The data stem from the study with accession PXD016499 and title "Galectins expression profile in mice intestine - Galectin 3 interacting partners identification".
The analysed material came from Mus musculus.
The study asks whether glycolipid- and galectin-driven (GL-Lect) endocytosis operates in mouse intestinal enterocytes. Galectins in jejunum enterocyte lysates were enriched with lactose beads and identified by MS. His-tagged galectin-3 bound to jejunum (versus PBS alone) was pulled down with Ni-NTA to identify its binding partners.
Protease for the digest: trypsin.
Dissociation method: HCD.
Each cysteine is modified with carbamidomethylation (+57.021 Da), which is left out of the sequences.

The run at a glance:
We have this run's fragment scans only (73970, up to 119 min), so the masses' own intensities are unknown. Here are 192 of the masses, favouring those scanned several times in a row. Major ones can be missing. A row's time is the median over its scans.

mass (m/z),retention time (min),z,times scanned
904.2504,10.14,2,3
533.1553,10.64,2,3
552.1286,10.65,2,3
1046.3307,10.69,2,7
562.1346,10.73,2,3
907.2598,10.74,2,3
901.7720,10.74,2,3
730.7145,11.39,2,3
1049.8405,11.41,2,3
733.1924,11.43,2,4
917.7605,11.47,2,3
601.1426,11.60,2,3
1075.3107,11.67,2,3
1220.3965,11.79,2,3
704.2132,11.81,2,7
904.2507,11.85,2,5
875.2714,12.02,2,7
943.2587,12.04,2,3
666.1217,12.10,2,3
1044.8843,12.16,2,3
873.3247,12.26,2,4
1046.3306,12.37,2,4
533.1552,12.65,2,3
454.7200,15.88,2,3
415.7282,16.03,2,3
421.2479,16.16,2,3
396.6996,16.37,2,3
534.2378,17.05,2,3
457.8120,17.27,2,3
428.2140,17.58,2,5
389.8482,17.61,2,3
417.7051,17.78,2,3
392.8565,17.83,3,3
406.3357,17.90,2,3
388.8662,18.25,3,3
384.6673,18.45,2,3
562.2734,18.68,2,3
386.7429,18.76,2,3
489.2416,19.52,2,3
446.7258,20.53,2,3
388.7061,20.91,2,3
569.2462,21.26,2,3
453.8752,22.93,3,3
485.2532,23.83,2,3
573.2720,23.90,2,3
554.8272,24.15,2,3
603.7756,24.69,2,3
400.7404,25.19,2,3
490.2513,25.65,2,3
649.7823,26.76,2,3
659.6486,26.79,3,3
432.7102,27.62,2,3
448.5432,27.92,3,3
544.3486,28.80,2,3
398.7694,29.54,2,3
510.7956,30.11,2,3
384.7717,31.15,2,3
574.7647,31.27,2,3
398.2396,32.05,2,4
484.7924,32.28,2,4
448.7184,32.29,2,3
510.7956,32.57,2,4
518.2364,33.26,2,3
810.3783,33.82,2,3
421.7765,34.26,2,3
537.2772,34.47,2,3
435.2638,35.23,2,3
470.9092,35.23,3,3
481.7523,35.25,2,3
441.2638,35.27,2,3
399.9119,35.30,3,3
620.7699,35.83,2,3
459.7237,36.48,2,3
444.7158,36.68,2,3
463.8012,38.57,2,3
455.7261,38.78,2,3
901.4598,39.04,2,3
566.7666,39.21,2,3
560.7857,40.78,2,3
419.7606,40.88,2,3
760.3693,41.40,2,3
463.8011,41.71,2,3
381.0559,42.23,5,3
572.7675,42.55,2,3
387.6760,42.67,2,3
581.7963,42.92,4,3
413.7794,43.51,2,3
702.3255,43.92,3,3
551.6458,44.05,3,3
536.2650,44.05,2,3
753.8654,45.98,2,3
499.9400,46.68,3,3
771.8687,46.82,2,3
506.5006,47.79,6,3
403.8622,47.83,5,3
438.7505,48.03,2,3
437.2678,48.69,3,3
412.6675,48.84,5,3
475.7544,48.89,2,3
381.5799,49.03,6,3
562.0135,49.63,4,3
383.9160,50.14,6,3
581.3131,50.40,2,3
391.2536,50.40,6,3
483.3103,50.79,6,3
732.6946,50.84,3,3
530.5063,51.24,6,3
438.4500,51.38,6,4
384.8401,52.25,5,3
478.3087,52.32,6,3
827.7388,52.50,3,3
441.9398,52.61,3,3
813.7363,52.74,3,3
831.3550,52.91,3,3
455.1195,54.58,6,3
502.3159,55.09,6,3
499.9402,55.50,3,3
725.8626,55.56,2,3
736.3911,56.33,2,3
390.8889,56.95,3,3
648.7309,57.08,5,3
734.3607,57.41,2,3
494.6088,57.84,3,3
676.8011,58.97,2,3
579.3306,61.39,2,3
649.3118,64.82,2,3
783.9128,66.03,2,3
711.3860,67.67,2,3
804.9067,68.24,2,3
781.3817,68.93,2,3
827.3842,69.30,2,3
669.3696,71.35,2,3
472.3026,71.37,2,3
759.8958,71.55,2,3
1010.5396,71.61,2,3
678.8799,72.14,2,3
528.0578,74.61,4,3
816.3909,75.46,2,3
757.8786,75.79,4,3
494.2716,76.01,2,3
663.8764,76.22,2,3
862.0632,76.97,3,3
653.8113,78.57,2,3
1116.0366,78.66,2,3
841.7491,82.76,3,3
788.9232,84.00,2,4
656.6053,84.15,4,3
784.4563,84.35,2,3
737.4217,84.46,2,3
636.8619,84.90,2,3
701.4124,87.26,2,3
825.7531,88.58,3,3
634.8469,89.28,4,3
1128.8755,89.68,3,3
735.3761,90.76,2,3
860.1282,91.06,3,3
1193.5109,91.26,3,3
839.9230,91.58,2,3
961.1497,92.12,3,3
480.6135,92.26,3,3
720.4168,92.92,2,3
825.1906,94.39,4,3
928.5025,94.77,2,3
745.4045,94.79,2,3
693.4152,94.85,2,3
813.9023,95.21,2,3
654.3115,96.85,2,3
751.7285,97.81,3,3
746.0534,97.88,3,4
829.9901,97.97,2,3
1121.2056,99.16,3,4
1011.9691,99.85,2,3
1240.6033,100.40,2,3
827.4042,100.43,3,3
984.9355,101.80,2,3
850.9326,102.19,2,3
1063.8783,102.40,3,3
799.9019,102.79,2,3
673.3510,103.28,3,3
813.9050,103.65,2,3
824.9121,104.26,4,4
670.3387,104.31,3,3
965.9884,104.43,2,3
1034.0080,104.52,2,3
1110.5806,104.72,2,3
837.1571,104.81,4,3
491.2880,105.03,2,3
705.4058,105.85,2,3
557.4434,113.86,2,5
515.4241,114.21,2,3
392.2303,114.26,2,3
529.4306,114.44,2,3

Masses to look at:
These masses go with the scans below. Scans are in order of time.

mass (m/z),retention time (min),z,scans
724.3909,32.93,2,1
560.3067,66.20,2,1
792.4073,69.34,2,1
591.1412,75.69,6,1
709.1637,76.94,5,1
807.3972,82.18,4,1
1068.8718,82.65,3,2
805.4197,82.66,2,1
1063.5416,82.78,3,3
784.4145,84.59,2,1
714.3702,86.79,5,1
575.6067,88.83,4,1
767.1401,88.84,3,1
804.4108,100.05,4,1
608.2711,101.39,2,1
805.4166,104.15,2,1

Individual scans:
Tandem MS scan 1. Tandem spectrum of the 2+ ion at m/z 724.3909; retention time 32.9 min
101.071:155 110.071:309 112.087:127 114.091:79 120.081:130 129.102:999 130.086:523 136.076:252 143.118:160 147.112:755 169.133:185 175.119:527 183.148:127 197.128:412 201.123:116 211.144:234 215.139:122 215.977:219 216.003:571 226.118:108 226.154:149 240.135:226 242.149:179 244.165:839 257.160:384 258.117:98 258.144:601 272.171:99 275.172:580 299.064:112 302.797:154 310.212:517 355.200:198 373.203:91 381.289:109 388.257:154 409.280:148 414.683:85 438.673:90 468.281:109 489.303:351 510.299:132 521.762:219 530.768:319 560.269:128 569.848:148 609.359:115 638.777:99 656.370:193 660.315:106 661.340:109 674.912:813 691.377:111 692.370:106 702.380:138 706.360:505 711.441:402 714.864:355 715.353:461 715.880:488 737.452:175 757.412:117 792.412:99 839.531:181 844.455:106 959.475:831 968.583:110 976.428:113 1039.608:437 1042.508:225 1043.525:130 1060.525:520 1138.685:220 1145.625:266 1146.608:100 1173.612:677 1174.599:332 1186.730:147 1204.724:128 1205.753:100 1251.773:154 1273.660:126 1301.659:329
Top candidate: GLRTEVTSDTLQK
Confidence: 0.99
Peak labels:
101.071	imm. Q
112.087	imm. R-NH3
129.102	y1-H2O
130.086	y1-NH3
143.118	a2
147.112	y1
257.160	y2-H2O
258.144	y2-NH3
275.172	y2
388.257	y3
489.303	y4
521.762	b10-H2O(2+)
530.768	b10(2+)
656.370	b6
715.880	parent-NH3(2+)
757.412	b7
792.412	y7
844.455	b8
959.475	b9
1042.508	b10-H2O
1060.525	b10
1173.612	b11
1301.659	b12
Likely co-fragmented peptide: VPLVAEKPLKEPK, 2+, precursor 724.45. Ions: b2 197.128, y2 244.165, b3 310.212, b4 409.280, b6 609.359, y6 711.441, b7 737.452, y7 839.531, y8 968.583, y9 1039.608, y10 1138.685, b11 1204.724, y11 1251.773

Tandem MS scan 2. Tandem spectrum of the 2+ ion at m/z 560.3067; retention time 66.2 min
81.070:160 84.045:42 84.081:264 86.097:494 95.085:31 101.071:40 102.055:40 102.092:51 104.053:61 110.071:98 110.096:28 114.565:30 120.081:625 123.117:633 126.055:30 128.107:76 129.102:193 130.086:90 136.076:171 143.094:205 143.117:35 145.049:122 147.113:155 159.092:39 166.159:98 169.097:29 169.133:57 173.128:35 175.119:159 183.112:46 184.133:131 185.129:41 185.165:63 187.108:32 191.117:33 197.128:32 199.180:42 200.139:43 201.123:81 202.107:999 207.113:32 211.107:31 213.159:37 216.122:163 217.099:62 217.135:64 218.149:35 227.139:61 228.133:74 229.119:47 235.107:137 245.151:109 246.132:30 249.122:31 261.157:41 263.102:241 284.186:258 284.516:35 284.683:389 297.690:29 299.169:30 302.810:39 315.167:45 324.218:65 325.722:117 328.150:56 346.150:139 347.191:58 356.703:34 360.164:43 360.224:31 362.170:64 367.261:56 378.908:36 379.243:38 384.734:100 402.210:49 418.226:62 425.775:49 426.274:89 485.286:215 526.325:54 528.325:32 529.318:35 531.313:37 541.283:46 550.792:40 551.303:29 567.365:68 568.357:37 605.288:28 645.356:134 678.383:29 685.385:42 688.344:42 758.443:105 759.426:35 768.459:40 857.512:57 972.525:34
Top candidate: FDVINLAAEK
Confidence: 0.95
Peak labels:
84.045	imm. E-H2O
84.081	imm. K-NH3
86.097	imm. L/I
102.055	imm. E
120.081	imm. F
129.102	y1-H2O
130.086	y1-NH3
147.113	y1
235.107	a2
263.102	b2
299.169	internal NLA
347.191	y3
362.170	b3
418.226	y4
531.313	y5
551.303	parent-H2O(2+)
645.356	y6
758.443	y7
857.512	y8
972.525	y9

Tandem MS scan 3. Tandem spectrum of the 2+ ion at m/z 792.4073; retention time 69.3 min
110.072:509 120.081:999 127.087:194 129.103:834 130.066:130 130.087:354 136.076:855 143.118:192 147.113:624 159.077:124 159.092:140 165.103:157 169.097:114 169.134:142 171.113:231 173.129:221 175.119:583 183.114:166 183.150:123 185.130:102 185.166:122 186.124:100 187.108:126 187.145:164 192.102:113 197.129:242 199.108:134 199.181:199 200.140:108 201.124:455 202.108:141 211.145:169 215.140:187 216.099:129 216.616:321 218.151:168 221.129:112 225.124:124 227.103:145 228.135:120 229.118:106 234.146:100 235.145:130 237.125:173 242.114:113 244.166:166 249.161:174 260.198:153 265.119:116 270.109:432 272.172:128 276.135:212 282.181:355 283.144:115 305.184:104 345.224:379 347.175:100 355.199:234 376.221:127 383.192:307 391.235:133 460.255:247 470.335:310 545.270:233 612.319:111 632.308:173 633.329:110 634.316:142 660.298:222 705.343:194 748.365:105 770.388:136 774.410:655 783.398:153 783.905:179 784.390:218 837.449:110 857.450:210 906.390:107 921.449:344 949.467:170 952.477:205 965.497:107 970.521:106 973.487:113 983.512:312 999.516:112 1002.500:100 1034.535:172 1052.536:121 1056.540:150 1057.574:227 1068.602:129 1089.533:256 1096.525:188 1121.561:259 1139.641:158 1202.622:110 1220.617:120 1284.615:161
Top candidate: ISVYSIM[+15.9949]GGSIDGLR
Confidence: 0.99
Peak labels:
136.076	imm. Y
173.129	a2
175.119	y1
183.114	b2-H2O
201.124	b2
282.181	b3-H2O
345.224	y3
460.255	y4
774.410	y8
783.398	parent-H2O(2+)
783.905	parent-NH3(2+)
857.450	y9-CH4SO
921.449	y9
1034.535	y10
1121.561	y11
1284.615	y12

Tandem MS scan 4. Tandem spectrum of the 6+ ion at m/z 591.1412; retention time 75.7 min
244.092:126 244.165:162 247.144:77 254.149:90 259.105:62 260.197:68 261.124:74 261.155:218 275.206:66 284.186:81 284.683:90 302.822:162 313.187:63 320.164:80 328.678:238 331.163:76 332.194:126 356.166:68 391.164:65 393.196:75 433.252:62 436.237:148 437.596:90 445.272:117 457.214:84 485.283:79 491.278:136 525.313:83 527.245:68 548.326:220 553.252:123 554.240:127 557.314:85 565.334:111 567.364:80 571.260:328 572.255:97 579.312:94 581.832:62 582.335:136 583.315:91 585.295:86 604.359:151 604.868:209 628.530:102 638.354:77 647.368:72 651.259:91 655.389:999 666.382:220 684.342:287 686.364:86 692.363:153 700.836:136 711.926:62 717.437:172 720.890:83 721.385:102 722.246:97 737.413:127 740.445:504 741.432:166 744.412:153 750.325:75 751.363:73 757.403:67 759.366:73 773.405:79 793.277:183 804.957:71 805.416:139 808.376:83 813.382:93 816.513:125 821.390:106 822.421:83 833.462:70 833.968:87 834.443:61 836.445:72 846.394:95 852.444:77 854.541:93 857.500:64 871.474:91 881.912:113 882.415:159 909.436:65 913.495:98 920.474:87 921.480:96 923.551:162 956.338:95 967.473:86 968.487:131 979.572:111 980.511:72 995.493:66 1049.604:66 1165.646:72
Top candidate: FAHTNIESLVKEYDDNGEGITIFRPLHLANK
Confidence: 0.99
Peak labels:
244.092	internal GEG
261.155	y2
332.194	y3
356.166	b3
445.272	y4
457.214	b4
548.326	y9(2+)
553.252	b5-H2O
554.240	b5-NH3
571.260	b5
582.335	y5
604.868	y10(2+)
655.389	y11(2+)
684.342	b6
711.926	y12(2+)
740.445	y13(2+)
804.957	y14(2+)
813.382	b7
833.462	y15(2+)
833.968	y15(2+) M+1
881.912	b15(2+)
882.415	b8-H2O
995.493	b9-H2O

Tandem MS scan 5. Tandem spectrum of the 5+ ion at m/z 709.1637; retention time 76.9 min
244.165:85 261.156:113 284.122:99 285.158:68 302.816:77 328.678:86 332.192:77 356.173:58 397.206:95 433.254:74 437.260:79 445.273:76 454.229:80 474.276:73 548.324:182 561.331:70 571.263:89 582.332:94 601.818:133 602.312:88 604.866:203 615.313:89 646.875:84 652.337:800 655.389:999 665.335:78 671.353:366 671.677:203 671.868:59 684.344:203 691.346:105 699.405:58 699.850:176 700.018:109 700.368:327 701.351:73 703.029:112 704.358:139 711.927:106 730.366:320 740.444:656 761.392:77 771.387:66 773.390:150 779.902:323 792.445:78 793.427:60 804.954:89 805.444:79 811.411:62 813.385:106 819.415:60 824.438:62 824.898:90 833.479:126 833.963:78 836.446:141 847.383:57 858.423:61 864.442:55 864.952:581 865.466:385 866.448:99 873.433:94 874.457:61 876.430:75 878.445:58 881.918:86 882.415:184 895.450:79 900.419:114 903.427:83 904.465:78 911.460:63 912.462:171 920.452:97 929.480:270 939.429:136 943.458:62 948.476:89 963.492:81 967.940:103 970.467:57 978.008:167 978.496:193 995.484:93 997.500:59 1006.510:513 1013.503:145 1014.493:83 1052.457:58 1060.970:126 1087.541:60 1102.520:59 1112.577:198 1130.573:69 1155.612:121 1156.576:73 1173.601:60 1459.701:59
The same neutral mass as scan 4, at another charge. The peaks in common include that scan's y5, y9(2+), y10(2+), y11(2+), y12(2+), y13(2+), y14(2+) and y15(2+).
Top candidate: FAHTNIESLVKEYDDNGEGITIFRPLHLANK
Confidence: 0.90
Peak labels:
261.156	y2
332.192	y3
356.173	b3
437.260	y11(3+)
445.273	y4
548.324	y9(2+)
571.263	b5
582.332	y5
604.866	y10(2+)
646.875	y11-NH3(2+)
655.389	y11(2+)
684.344	b6
711.927	y12(2+)
740.444	y13(2+)
804.954	y14(2+)
813.385	b7
833.479	y15(2+)
881.918	b15(2+)
882.415	b8-H2O
900.419	b8
995.484	b9-H2O
1013.503	b9
1112.577	b10

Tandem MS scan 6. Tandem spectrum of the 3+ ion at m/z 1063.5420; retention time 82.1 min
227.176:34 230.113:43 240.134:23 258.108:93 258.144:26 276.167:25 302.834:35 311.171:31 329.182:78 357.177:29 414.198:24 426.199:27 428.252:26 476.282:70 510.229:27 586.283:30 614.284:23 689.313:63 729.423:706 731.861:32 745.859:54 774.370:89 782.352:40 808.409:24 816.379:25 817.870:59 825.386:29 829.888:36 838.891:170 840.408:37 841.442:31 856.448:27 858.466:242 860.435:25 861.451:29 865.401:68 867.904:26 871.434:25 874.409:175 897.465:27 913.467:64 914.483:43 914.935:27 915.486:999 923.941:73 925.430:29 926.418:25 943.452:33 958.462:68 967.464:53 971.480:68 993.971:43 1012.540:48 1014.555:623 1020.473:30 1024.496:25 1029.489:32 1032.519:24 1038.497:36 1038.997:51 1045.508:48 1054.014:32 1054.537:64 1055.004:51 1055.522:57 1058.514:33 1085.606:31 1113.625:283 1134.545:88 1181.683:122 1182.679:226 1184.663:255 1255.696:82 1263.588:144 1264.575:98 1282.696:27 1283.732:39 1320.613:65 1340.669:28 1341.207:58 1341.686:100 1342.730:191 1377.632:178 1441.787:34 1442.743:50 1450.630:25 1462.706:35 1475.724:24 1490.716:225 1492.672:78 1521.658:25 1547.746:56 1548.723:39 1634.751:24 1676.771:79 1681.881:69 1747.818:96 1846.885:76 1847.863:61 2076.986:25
Top candidate: ILTVEDHYYEGGIGEAVSAAVVGEPGVTVTR
Confidence: 0.99
Peak labels:
227.176	b2
230.113	internal SAA
240.134	internal AVS-H2O
258.108	internal GEA
258.144	internal AVS
276.167	y2
329.182	internal AVSA
357.177	internal EGGI
476.282	y4
689.313	b12(2+)
729.423	y7
745.859	b13(2+)
774.370	b14(2+)
808.409	b7
829.888	b15-H2O(2+)
838.891	b15(2+)
841.442	y8-NH3
858.466	y8
865.401	b16-H2O(2+)
874.409	b16(2+)
914.935	b17-H2O(2+)
915.486	y9
923.941	b17(2+)
958.462	b18-H2O(2+)
967.464	b18(2+)
971.480	b8
993.971	b19-H2O(2+)
1014.555	y10
1029.489	b20-H2O(2+)
1038.497	b20(2+)
1038.997	b20(2+) M+1
1113.625	y11
1134.545	b9
1184.663	y12
1255.696	y13
1263.588	b10
1320.613	b11
1342.730	y14
1377.632	b12
1441.787	y15
1490.716	b13
1547.746	b14
1676.771	b15
1681.881	y18-NH3
1747.818	b16
1846.885	b17

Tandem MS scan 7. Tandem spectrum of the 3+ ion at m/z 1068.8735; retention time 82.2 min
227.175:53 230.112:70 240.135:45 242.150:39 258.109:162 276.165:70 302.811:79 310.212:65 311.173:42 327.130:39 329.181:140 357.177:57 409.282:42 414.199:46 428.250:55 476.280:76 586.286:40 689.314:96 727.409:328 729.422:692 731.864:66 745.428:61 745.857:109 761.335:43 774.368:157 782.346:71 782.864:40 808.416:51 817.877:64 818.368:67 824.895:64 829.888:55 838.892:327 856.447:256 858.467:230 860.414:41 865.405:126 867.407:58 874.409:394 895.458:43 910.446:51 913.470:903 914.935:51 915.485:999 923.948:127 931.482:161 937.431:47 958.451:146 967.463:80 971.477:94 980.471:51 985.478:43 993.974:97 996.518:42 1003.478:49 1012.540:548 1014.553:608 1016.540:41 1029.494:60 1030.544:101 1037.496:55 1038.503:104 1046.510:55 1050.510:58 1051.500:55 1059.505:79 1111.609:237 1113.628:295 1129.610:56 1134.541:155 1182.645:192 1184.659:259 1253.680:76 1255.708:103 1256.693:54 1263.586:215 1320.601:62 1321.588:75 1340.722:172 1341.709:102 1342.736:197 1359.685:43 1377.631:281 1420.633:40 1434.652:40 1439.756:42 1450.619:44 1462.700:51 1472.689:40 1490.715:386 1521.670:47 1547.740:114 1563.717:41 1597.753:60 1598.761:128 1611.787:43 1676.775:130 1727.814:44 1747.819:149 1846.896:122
Top candidate: no peptide assigned

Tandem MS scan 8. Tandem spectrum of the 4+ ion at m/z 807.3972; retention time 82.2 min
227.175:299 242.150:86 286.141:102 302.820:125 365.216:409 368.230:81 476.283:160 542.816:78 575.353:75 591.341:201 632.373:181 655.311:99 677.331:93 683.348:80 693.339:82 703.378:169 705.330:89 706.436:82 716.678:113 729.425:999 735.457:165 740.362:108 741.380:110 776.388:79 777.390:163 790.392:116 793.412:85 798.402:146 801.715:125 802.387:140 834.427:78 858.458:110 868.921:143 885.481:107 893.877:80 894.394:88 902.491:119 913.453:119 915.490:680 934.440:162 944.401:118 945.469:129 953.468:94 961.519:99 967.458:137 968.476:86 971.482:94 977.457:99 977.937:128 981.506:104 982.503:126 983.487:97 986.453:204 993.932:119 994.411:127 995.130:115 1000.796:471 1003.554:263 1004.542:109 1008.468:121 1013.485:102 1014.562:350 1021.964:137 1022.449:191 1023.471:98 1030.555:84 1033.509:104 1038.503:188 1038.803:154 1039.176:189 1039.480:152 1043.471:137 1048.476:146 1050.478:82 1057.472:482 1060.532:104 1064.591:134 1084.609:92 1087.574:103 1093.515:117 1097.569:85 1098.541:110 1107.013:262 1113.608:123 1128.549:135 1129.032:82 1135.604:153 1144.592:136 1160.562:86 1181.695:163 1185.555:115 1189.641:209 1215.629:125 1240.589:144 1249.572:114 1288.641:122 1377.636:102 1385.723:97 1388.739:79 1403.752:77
Relative to scan 6, the neutral mass is about 37.96 Da heavier. Recurring here: that scan's b8, b12, y4, y7, y8, y9, y10 and y11. Shifted by that mass, divided by the ion's charge: scan 6's b18(2+) to 986.453, b20(2+) to 1057.472.
Top candidate: ILTVEDHYYEGGIGEAVSAAVVGEPGVTVTR plus a potassium ion in place of a proton (+37.956 Da), site not determined
Confidence: 0.90
Peak labels:
227.175	b2
242.150	internal AAV
286.141	internal VGE
365.216	y7(2+)
476.283	y4
575.353	y5
632.373	y6
729.425	y7
858.458	y8
868.921	y18(2+)
915.490	y9
945.469	y20-NH3(2+)
953.468	b8-H2O
971.482	b8
982.503	y21(2+)
986.453	b18(2+)
1000.796	y29(3+)
1014.562	y10
1021.964	b19(2+)
1038.503	y30(3+)
1048.476	b20-H2O(2+)
1057.472	b20(2+)
1107.013	b21(2+)
1113.608	y11
1128.549	y23(2+)
1240.589	b24-H2O(2+)
1249.572	b24(2+)
1377.636	b12

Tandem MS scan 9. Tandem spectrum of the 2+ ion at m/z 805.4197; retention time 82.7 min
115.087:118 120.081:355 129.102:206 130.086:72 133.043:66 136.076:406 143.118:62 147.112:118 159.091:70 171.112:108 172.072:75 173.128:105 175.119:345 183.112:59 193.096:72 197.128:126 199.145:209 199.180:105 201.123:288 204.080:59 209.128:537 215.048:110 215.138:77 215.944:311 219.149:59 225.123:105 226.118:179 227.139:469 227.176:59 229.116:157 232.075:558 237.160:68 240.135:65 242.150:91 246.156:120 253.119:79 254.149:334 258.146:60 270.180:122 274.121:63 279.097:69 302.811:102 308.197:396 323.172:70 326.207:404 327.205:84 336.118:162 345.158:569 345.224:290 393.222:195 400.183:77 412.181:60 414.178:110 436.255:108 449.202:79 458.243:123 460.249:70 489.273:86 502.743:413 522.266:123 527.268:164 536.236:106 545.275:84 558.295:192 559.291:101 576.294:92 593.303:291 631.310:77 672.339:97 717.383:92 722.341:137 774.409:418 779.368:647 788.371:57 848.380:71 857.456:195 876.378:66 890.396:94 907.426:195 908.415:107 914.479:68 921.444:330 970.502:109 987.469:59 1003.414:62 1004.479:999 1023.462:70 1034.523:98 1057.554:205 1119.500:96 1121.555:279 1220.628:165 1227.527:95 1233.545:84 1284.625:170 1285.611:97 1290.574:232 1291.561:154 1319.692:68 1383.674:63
Compared with scan 3, this peptide measures about 26.02 Da heavier. Shared peaks include scan 3's y1, y3, y4, y8, y9, y10, y11 and y12.
Top candidate: [+26.0157]-ISVYSIM[+15.9949]GGSIDGLR
Confidence: 0.85
Runners-up: something unlisted (prob. 0.15)
Peak labels:
136.076	imm. Y
175.119	y1
199.145	a2
209.128	b2-H2O
227.139	b2
240.135	internal GSI-H2O
258.146	internal GSI
308.197	b3-H2O
326.207	b3
345.224	y3
460.249	y4
489.273	b4
558.295	b5-H2O
576.294	b5
717.383	y7
774.409	y8
921.444	y9
1034.523	y10
1057.554	y11-CH4SO
1121.555	y11
1220.628	y12-CH4SO
1284.625	y12
1319.692	y13-CH4SO
1383.674	y13

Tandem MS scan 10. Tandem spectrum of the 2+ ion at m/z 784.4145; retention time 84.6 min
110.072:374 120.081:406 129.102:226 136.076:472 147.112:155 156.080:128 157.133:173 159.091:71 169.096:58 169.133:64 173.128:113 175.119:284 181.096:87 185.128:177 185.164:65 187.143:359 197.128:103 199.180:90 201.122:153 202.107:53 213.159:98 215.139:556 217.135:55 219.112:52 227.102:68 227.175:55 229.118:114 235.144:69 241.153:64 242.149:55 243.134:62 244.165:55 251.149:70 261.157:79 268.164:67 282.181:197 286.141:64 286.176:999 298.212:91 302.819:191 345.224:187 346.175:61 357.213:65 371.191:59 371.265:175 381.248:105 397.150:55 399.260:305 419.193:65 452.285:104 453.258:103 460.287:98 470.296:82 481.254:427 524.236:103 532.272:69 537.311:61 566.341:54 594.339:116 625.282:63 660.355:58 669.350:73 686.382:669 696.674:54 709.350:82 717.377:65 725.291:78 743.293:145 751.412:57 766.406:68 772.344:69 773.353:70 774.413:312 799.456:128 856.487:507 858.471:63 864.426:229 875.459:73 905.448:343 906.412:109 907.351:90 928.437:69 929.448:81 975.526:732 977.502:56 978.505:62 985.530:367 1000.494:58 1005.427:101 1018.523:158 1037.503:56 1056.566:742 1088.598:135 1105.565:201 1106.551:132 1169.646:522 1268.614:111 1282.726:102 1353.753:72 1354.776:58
Relative to scan 3, the neutral mass is about 15.99 Da lighter. Shared peaks include that scan's b2, y1, y3 and y8. Shifted by that mass: scan 3's y9 to 905.448, y11 to 1105.565, y12 to 1268.614.
Top candidate: ISVYSIMGGSIDGLR
Confidence: 0.99
Peak labels:
136.076	imm. Y
173.128	a2
175.119	y1
201.122	b2
282.181	b3-H2O
345.224	y3
532.272	b5-H2O
660.355	y6
717.377	y7
774.413	y8
905.448	y9
1018.523	y10
1105.565	y11
1268.614	y12
Likely co-fragmented peptide: TIAIIAEGIPEALTR, 2+, precursor 784.46. Ions: b2 215.139, b3 286.176, b4 399.260, y4 460.287, y6 686.382, y8 856.487, y9 985.530, y10 1056.566, y11 1169.646, y12 1282.726

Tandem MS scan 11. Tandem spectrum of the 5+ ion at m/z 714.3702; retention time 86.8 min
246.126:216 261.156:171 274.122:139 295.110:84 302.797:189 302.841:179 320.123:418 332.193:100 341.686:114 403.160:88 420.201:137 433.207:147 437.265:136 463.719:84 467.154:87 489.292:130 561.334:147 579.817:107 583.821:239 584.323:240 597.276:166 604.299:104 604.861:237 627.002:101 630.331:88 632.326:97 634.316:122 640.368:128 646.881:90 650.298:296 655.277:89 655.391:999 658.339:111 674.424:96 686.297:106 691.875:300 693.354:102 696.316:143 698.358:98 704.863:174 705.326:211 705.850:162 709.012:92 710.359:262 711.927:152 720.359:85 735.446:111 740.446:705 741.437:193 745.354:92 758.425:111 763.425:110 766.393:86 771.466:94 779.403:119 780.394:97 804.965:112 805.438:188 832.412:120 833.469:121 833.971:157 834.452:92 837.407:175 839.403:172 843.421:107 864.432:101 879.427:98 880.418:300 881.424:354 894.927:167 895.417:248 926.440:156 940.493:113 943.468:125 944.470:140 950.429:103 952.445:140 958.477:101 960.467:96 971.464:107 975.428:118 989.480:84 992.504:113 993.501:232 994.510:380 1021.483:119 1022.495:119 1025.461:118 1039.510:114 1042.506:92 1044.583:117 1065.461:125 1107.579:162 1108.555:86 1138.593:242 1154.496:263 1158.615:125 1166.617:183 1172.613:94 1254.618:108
Against scan 4, the neutral mass is about 26.01 Da heavier. Recurring here: scan 4's y2, y3, y10(2+), y11(2+), y12(2+), y13(2+), y14(2+) and y15(2+). Moved by the same mass, divided by the ion's charge: scan 4's b5 to 597.276, b6 to 710.359, b7 to 839.403, b15(2+) to 894.927.
Top candidate: [+26.0157]-FAHTNIESLVKEYDDNGEGITIFRPLHLANK
Confidence: 0.80
Runners-up: something unlisted (prob. 0.20)
Peak labels:
261.156	y2
332.193	y3
420.201	b7(2+)
437.265	y11(3+)
463.719	b8(2+)
597.276	b5
604.861	y10(2+)
646.881	y11-NH3(2+)
655.391	y11(2+)
698.358	b12(2+)
710.359	b6
711.927	y12(2+)
740.446	y13(2+)
804.965	y14(2+)
833.469	y15(2+)
833.971	y15(2+) M+1
837.407	b14(2+)
839.403	b7
894.927	b15(2+)
926.440	b8
958.477	b25(3+)
971.464	b17-H2O(2+)
1022.495	b9-NH3
1039.510	b9
1108.555	y29(3+)
1138.593	b10

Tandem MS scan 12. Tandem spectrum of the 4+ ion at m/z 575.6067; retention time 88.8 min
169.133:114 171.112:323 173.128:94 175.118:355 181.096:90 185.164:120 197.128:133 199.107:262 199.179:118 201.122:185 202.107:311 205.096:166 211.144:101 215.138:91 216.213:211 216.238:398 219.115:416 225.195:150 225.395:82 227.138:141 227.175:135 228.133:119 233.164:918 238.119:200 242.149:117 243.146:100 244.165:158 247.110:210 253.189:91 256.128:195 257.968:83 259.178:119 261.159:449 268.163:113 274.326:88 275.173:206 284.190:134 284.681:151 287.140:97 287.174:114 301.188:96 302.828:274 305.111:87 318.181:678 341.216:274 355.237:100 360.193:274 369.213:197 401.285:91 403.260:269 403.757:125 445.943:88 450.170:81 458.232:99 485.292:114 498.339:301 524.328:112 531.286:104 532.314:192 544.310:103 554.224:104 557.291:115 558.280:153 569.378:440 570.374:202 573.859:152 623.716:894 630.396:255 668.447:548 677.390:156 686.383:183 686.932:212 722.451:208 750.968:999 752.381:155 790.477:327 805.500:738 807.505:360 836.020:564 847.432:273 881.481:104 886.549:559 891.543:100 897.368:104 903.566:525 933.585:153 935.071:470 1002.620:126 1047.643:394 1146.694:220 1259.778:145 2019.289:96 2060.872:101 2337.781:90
Top candidate: IFGLPTGLGALLVNKHVAPLLR
Confidence: 0.99
Peak labels:
171.112	internal GL
175.118	y1
181.096	internal PT-H2O
199.107	internal PT
199.179	internal LL-CO
205.096	internal FG
211.144	internal LP
227.175	internal LL
228.133	internal GLG
233.164	a2
238.119	internal PTG-H2O
242.149	internal LGA
243.146	b2-H2O
256.128	internal PTG
261.159	b2
268.163	internal GLP
318.181	b3
369.213	internal GLPT
401.285	y3
403.260	y7(2+)
498.339	y4
524.328	y9(2+)
569.378	y5
573.859	y10(2+)
623.716	y18(3+)
630.396	y11(2+)
668.447	y6
686.383	b7
686.932	y12(2+)
722.451	y13(2+)
750.968	y14(2+)
805.500	y7
807.505	y15(2+)
836.020	y16(2+)
886.549	y17(2+)
933.585	y8
935.071	y18(2+)
1047.643	y9
1146.694	y10
1259.778	y11

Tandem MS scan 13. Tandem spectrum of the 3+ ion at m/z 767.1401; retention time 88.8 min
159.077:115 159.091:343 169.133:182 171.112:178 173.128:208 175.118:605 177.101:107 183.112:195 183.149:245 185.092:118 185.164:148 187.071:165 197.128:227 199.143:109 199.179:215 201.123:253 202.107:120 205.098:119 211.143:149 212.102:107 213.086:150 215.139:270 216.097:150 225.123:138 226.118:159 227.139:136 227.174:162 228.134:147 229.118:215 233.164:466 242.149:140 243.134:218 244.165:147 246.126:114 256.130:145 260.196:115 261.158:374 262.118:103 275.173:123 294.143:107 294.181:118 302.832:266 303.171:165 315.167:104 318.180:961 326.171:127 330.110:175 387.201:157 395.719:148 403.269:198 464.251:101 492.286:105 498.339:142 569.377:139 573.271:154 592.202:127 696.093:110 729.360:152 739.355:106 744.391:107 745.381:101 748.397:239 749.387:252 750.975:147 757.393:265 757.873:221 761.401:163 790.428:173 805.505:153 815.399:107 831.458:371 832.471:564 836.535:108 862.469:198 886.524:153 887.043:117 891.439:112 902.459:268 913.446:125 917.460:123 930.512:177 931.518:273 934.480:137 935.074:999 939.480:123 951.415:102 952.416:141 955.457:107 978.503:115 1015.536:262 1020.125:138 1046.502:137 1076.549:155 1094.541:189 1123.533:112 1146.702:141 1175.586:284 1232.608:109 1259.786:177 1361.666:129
The same neutral mass as scan 12, at another charge and at about the same time. The peaks in common include that scan's y1, y4, y5, y7, y10, y11, y14(2+) and y18(2+).
Top candidate: IFGLPTGLGALLVNKHVAPLLR
Confidence: 0.90
Peak labels:
175.118	y1
228.134	internal GLG
233.164	a2
242.149	internal LGA
256.130	internal PTG
261.158	b2
318.180	b3
498.339	y4
569.377	y5
750.975	y14(2+)
805.505	y7
935.074	y18(2+)
1020.125	y20(2+)
1146.702	y10
1259.786	y11

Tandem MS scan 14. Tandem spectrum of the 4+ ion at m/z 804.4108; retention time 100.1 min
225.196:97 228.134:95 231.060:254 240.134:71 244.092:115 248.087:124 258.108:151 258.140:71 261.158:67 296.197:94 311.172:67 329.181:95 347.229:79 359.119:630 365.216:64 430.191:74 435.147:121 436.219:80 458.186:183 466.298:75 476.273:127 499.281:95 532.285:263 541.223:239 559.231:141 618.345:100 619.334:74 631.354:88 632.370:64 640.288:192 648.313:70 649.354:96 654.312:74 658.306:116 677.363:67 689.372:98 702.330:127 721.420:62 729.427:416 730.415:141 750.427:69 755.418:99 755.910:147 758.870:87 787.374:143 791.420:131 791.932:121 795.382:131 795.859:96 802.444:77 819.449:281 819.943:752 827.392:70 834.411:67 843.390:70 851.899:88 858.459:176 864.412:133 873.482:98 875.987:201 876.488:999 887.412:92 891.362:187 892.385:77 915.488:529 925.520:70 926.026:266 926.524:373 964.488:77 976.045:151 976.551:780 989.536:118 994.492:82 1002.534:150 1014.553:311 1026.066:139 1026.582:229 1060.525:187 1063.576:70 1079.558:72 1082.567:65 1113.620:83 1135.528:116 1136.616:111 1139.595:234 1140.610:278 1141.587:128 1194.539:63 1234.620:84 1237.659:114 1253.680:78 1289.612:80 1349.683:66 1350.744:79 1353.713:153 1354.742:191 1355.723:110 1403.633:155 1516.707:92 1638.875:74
Top candidate: unassigned

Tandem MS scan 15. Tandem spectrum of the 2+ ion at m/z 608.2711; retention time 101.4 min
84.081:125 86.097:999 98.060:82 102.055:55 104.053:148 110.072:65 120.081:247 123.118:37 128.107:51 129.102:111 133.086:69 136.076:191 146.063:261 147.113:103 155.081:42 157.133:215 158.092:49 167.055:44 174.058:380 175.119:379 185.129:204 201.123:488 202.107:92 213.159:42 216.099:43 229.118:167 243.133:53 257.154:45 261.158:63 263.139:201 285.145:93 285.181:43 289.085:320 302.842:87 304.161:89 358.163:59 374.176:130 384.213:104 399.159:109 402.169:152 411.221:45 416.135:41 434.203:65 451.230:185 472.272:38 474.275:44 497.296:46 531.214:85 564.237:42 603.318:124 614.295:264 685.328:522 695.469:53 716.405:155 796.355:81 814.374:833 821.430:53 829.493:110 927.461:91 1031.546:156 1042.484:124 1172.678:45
Top candidate: [+42.0106]-MDIEAYFER
Confidence: 0.99
Peak labels:
86.097	imm. L/I
102.055	imm. E
104.053	imm. M
120.081	imm. F
136.076	imm. Y
146.063	a1
158.092	y1-NH3
174.058	b1
175.119	y1
201.123	internal DI-CO
229.118	internal DI
243.133	internal IE
289.085	b2
304.161	y2
358.163	internal DIE
374.176	a3
402.169	b3
434.203	y3-NH3
451.230	y3
531.214	b4
614.295	y4
685.328	y5
796.355	y6-H2O
814.374	y6
927.461	y7
1042.484	y8

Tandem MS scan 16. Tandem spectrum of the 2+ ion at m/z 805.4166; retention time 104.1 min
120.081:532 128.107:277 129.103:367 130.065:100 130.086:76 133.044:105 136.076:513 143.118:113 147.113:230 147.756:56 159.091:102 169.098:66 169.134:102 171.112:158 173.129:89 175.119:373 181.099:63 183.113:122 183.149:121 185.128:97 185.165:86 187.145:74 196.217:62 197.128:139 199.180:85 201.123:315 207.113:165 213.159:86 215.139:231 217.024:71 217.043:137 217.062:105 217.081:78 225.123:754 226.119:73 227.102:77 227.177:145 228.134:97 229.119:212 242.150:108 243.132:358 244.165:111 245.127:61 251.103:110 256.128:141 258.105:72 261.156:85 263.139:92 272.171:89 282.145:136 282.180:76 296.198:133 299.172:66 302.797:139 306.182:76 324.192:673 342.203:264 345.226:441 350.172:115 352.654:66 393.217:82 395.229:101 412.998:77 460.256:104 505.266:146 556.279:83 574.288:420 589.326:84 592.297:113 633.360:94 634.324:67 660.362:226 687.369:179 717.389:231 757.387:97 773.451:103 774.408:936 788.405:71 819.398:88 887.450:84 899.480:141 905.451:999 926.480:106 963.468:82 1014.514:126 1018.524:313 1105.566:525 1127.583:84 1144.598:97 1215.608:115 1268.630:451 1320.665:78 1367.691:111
Relative to scan 10, this peptide measures about 42.00 Da heavier. The peaks in common include that scan's y3, y6, y7, y8, y9, y10, y11 and y12. Shifted by that mass: scan 10's b2 to 243.132.
Top candidate: [+42.0106]-ISVYSIMGGSIDGLR
Confidence: 0.85
Runners-up: something unlisted (prob. 0.15)
Peak labels:
128.107	a1
136.076	imm. Y
143.118	internal GL-CO
171.112	internal GL
173.129	internal SI-CO
175.119	y1
183.113	internal SI-H2O
201.123	internal SI
215.139	a2
225.123	b2-H2O
229.119	internal ID
243.132	b2
251.103	internal YS
263.139	internal VY
324.192	b3-H2O
342.203	b3
345.226	y3
350.172	internal SVY
460.256	y4
505.266	b4
574.288	b5-H2O
592.297	b5
660.362	y6
687.369	b6-H2O
717.389	y7
757.387	y8-NH3
774.408	y8
887.450	y9-H2O
905.451	y9
1018.524	y10
1105.566	y11
1268.630	y12
1367.691	y13

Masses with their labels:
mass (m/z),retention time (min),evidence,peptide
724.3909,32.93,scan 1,GLRTEVTSDTLQK
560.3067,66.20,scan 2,FDVINLAAEK
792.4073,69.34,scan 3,ISVYSIM[+15.9949]GGSIDGLR
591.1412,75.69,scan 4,FAHTNIESLVKEYDDNGEGITIFRPLHLANK
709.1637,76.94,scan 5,FAHTNIESLVKEYDDNGEGITIFRPLHLANK
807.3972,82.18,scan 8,"ILTVEDHYYEGGIGEAVSAAVVGEPGVTVTR plus a potassium ion in place of a proton (+37.956 Da), site not determined"
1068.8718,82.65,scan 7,unknown
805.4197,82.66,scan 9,[+26.0157]-ISVYSIM[+15.9949]GGSIDGLR
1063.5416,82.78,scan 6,ILTVEDHYYEGGIGEAVSAAVVGEPGVTVTR
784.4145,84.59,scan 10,ISVYSIMGGSIDGLR
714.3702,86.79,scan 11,[+26.0157]-FAHTNIESLVKEYDDNGEGITIFRPLHLANK (uncertain)
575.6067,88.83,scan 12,IFGLPTGLGALLVNKHVAPLLR
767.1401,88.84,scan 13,IFGLPTGLGALLVNKHVAPLLR
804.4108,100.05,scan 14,unknown
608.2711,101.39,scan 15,[+42.0106]-MDIEAYFER
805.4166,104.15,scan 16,[+42.0106]-ISVYSIMGGSIDGLR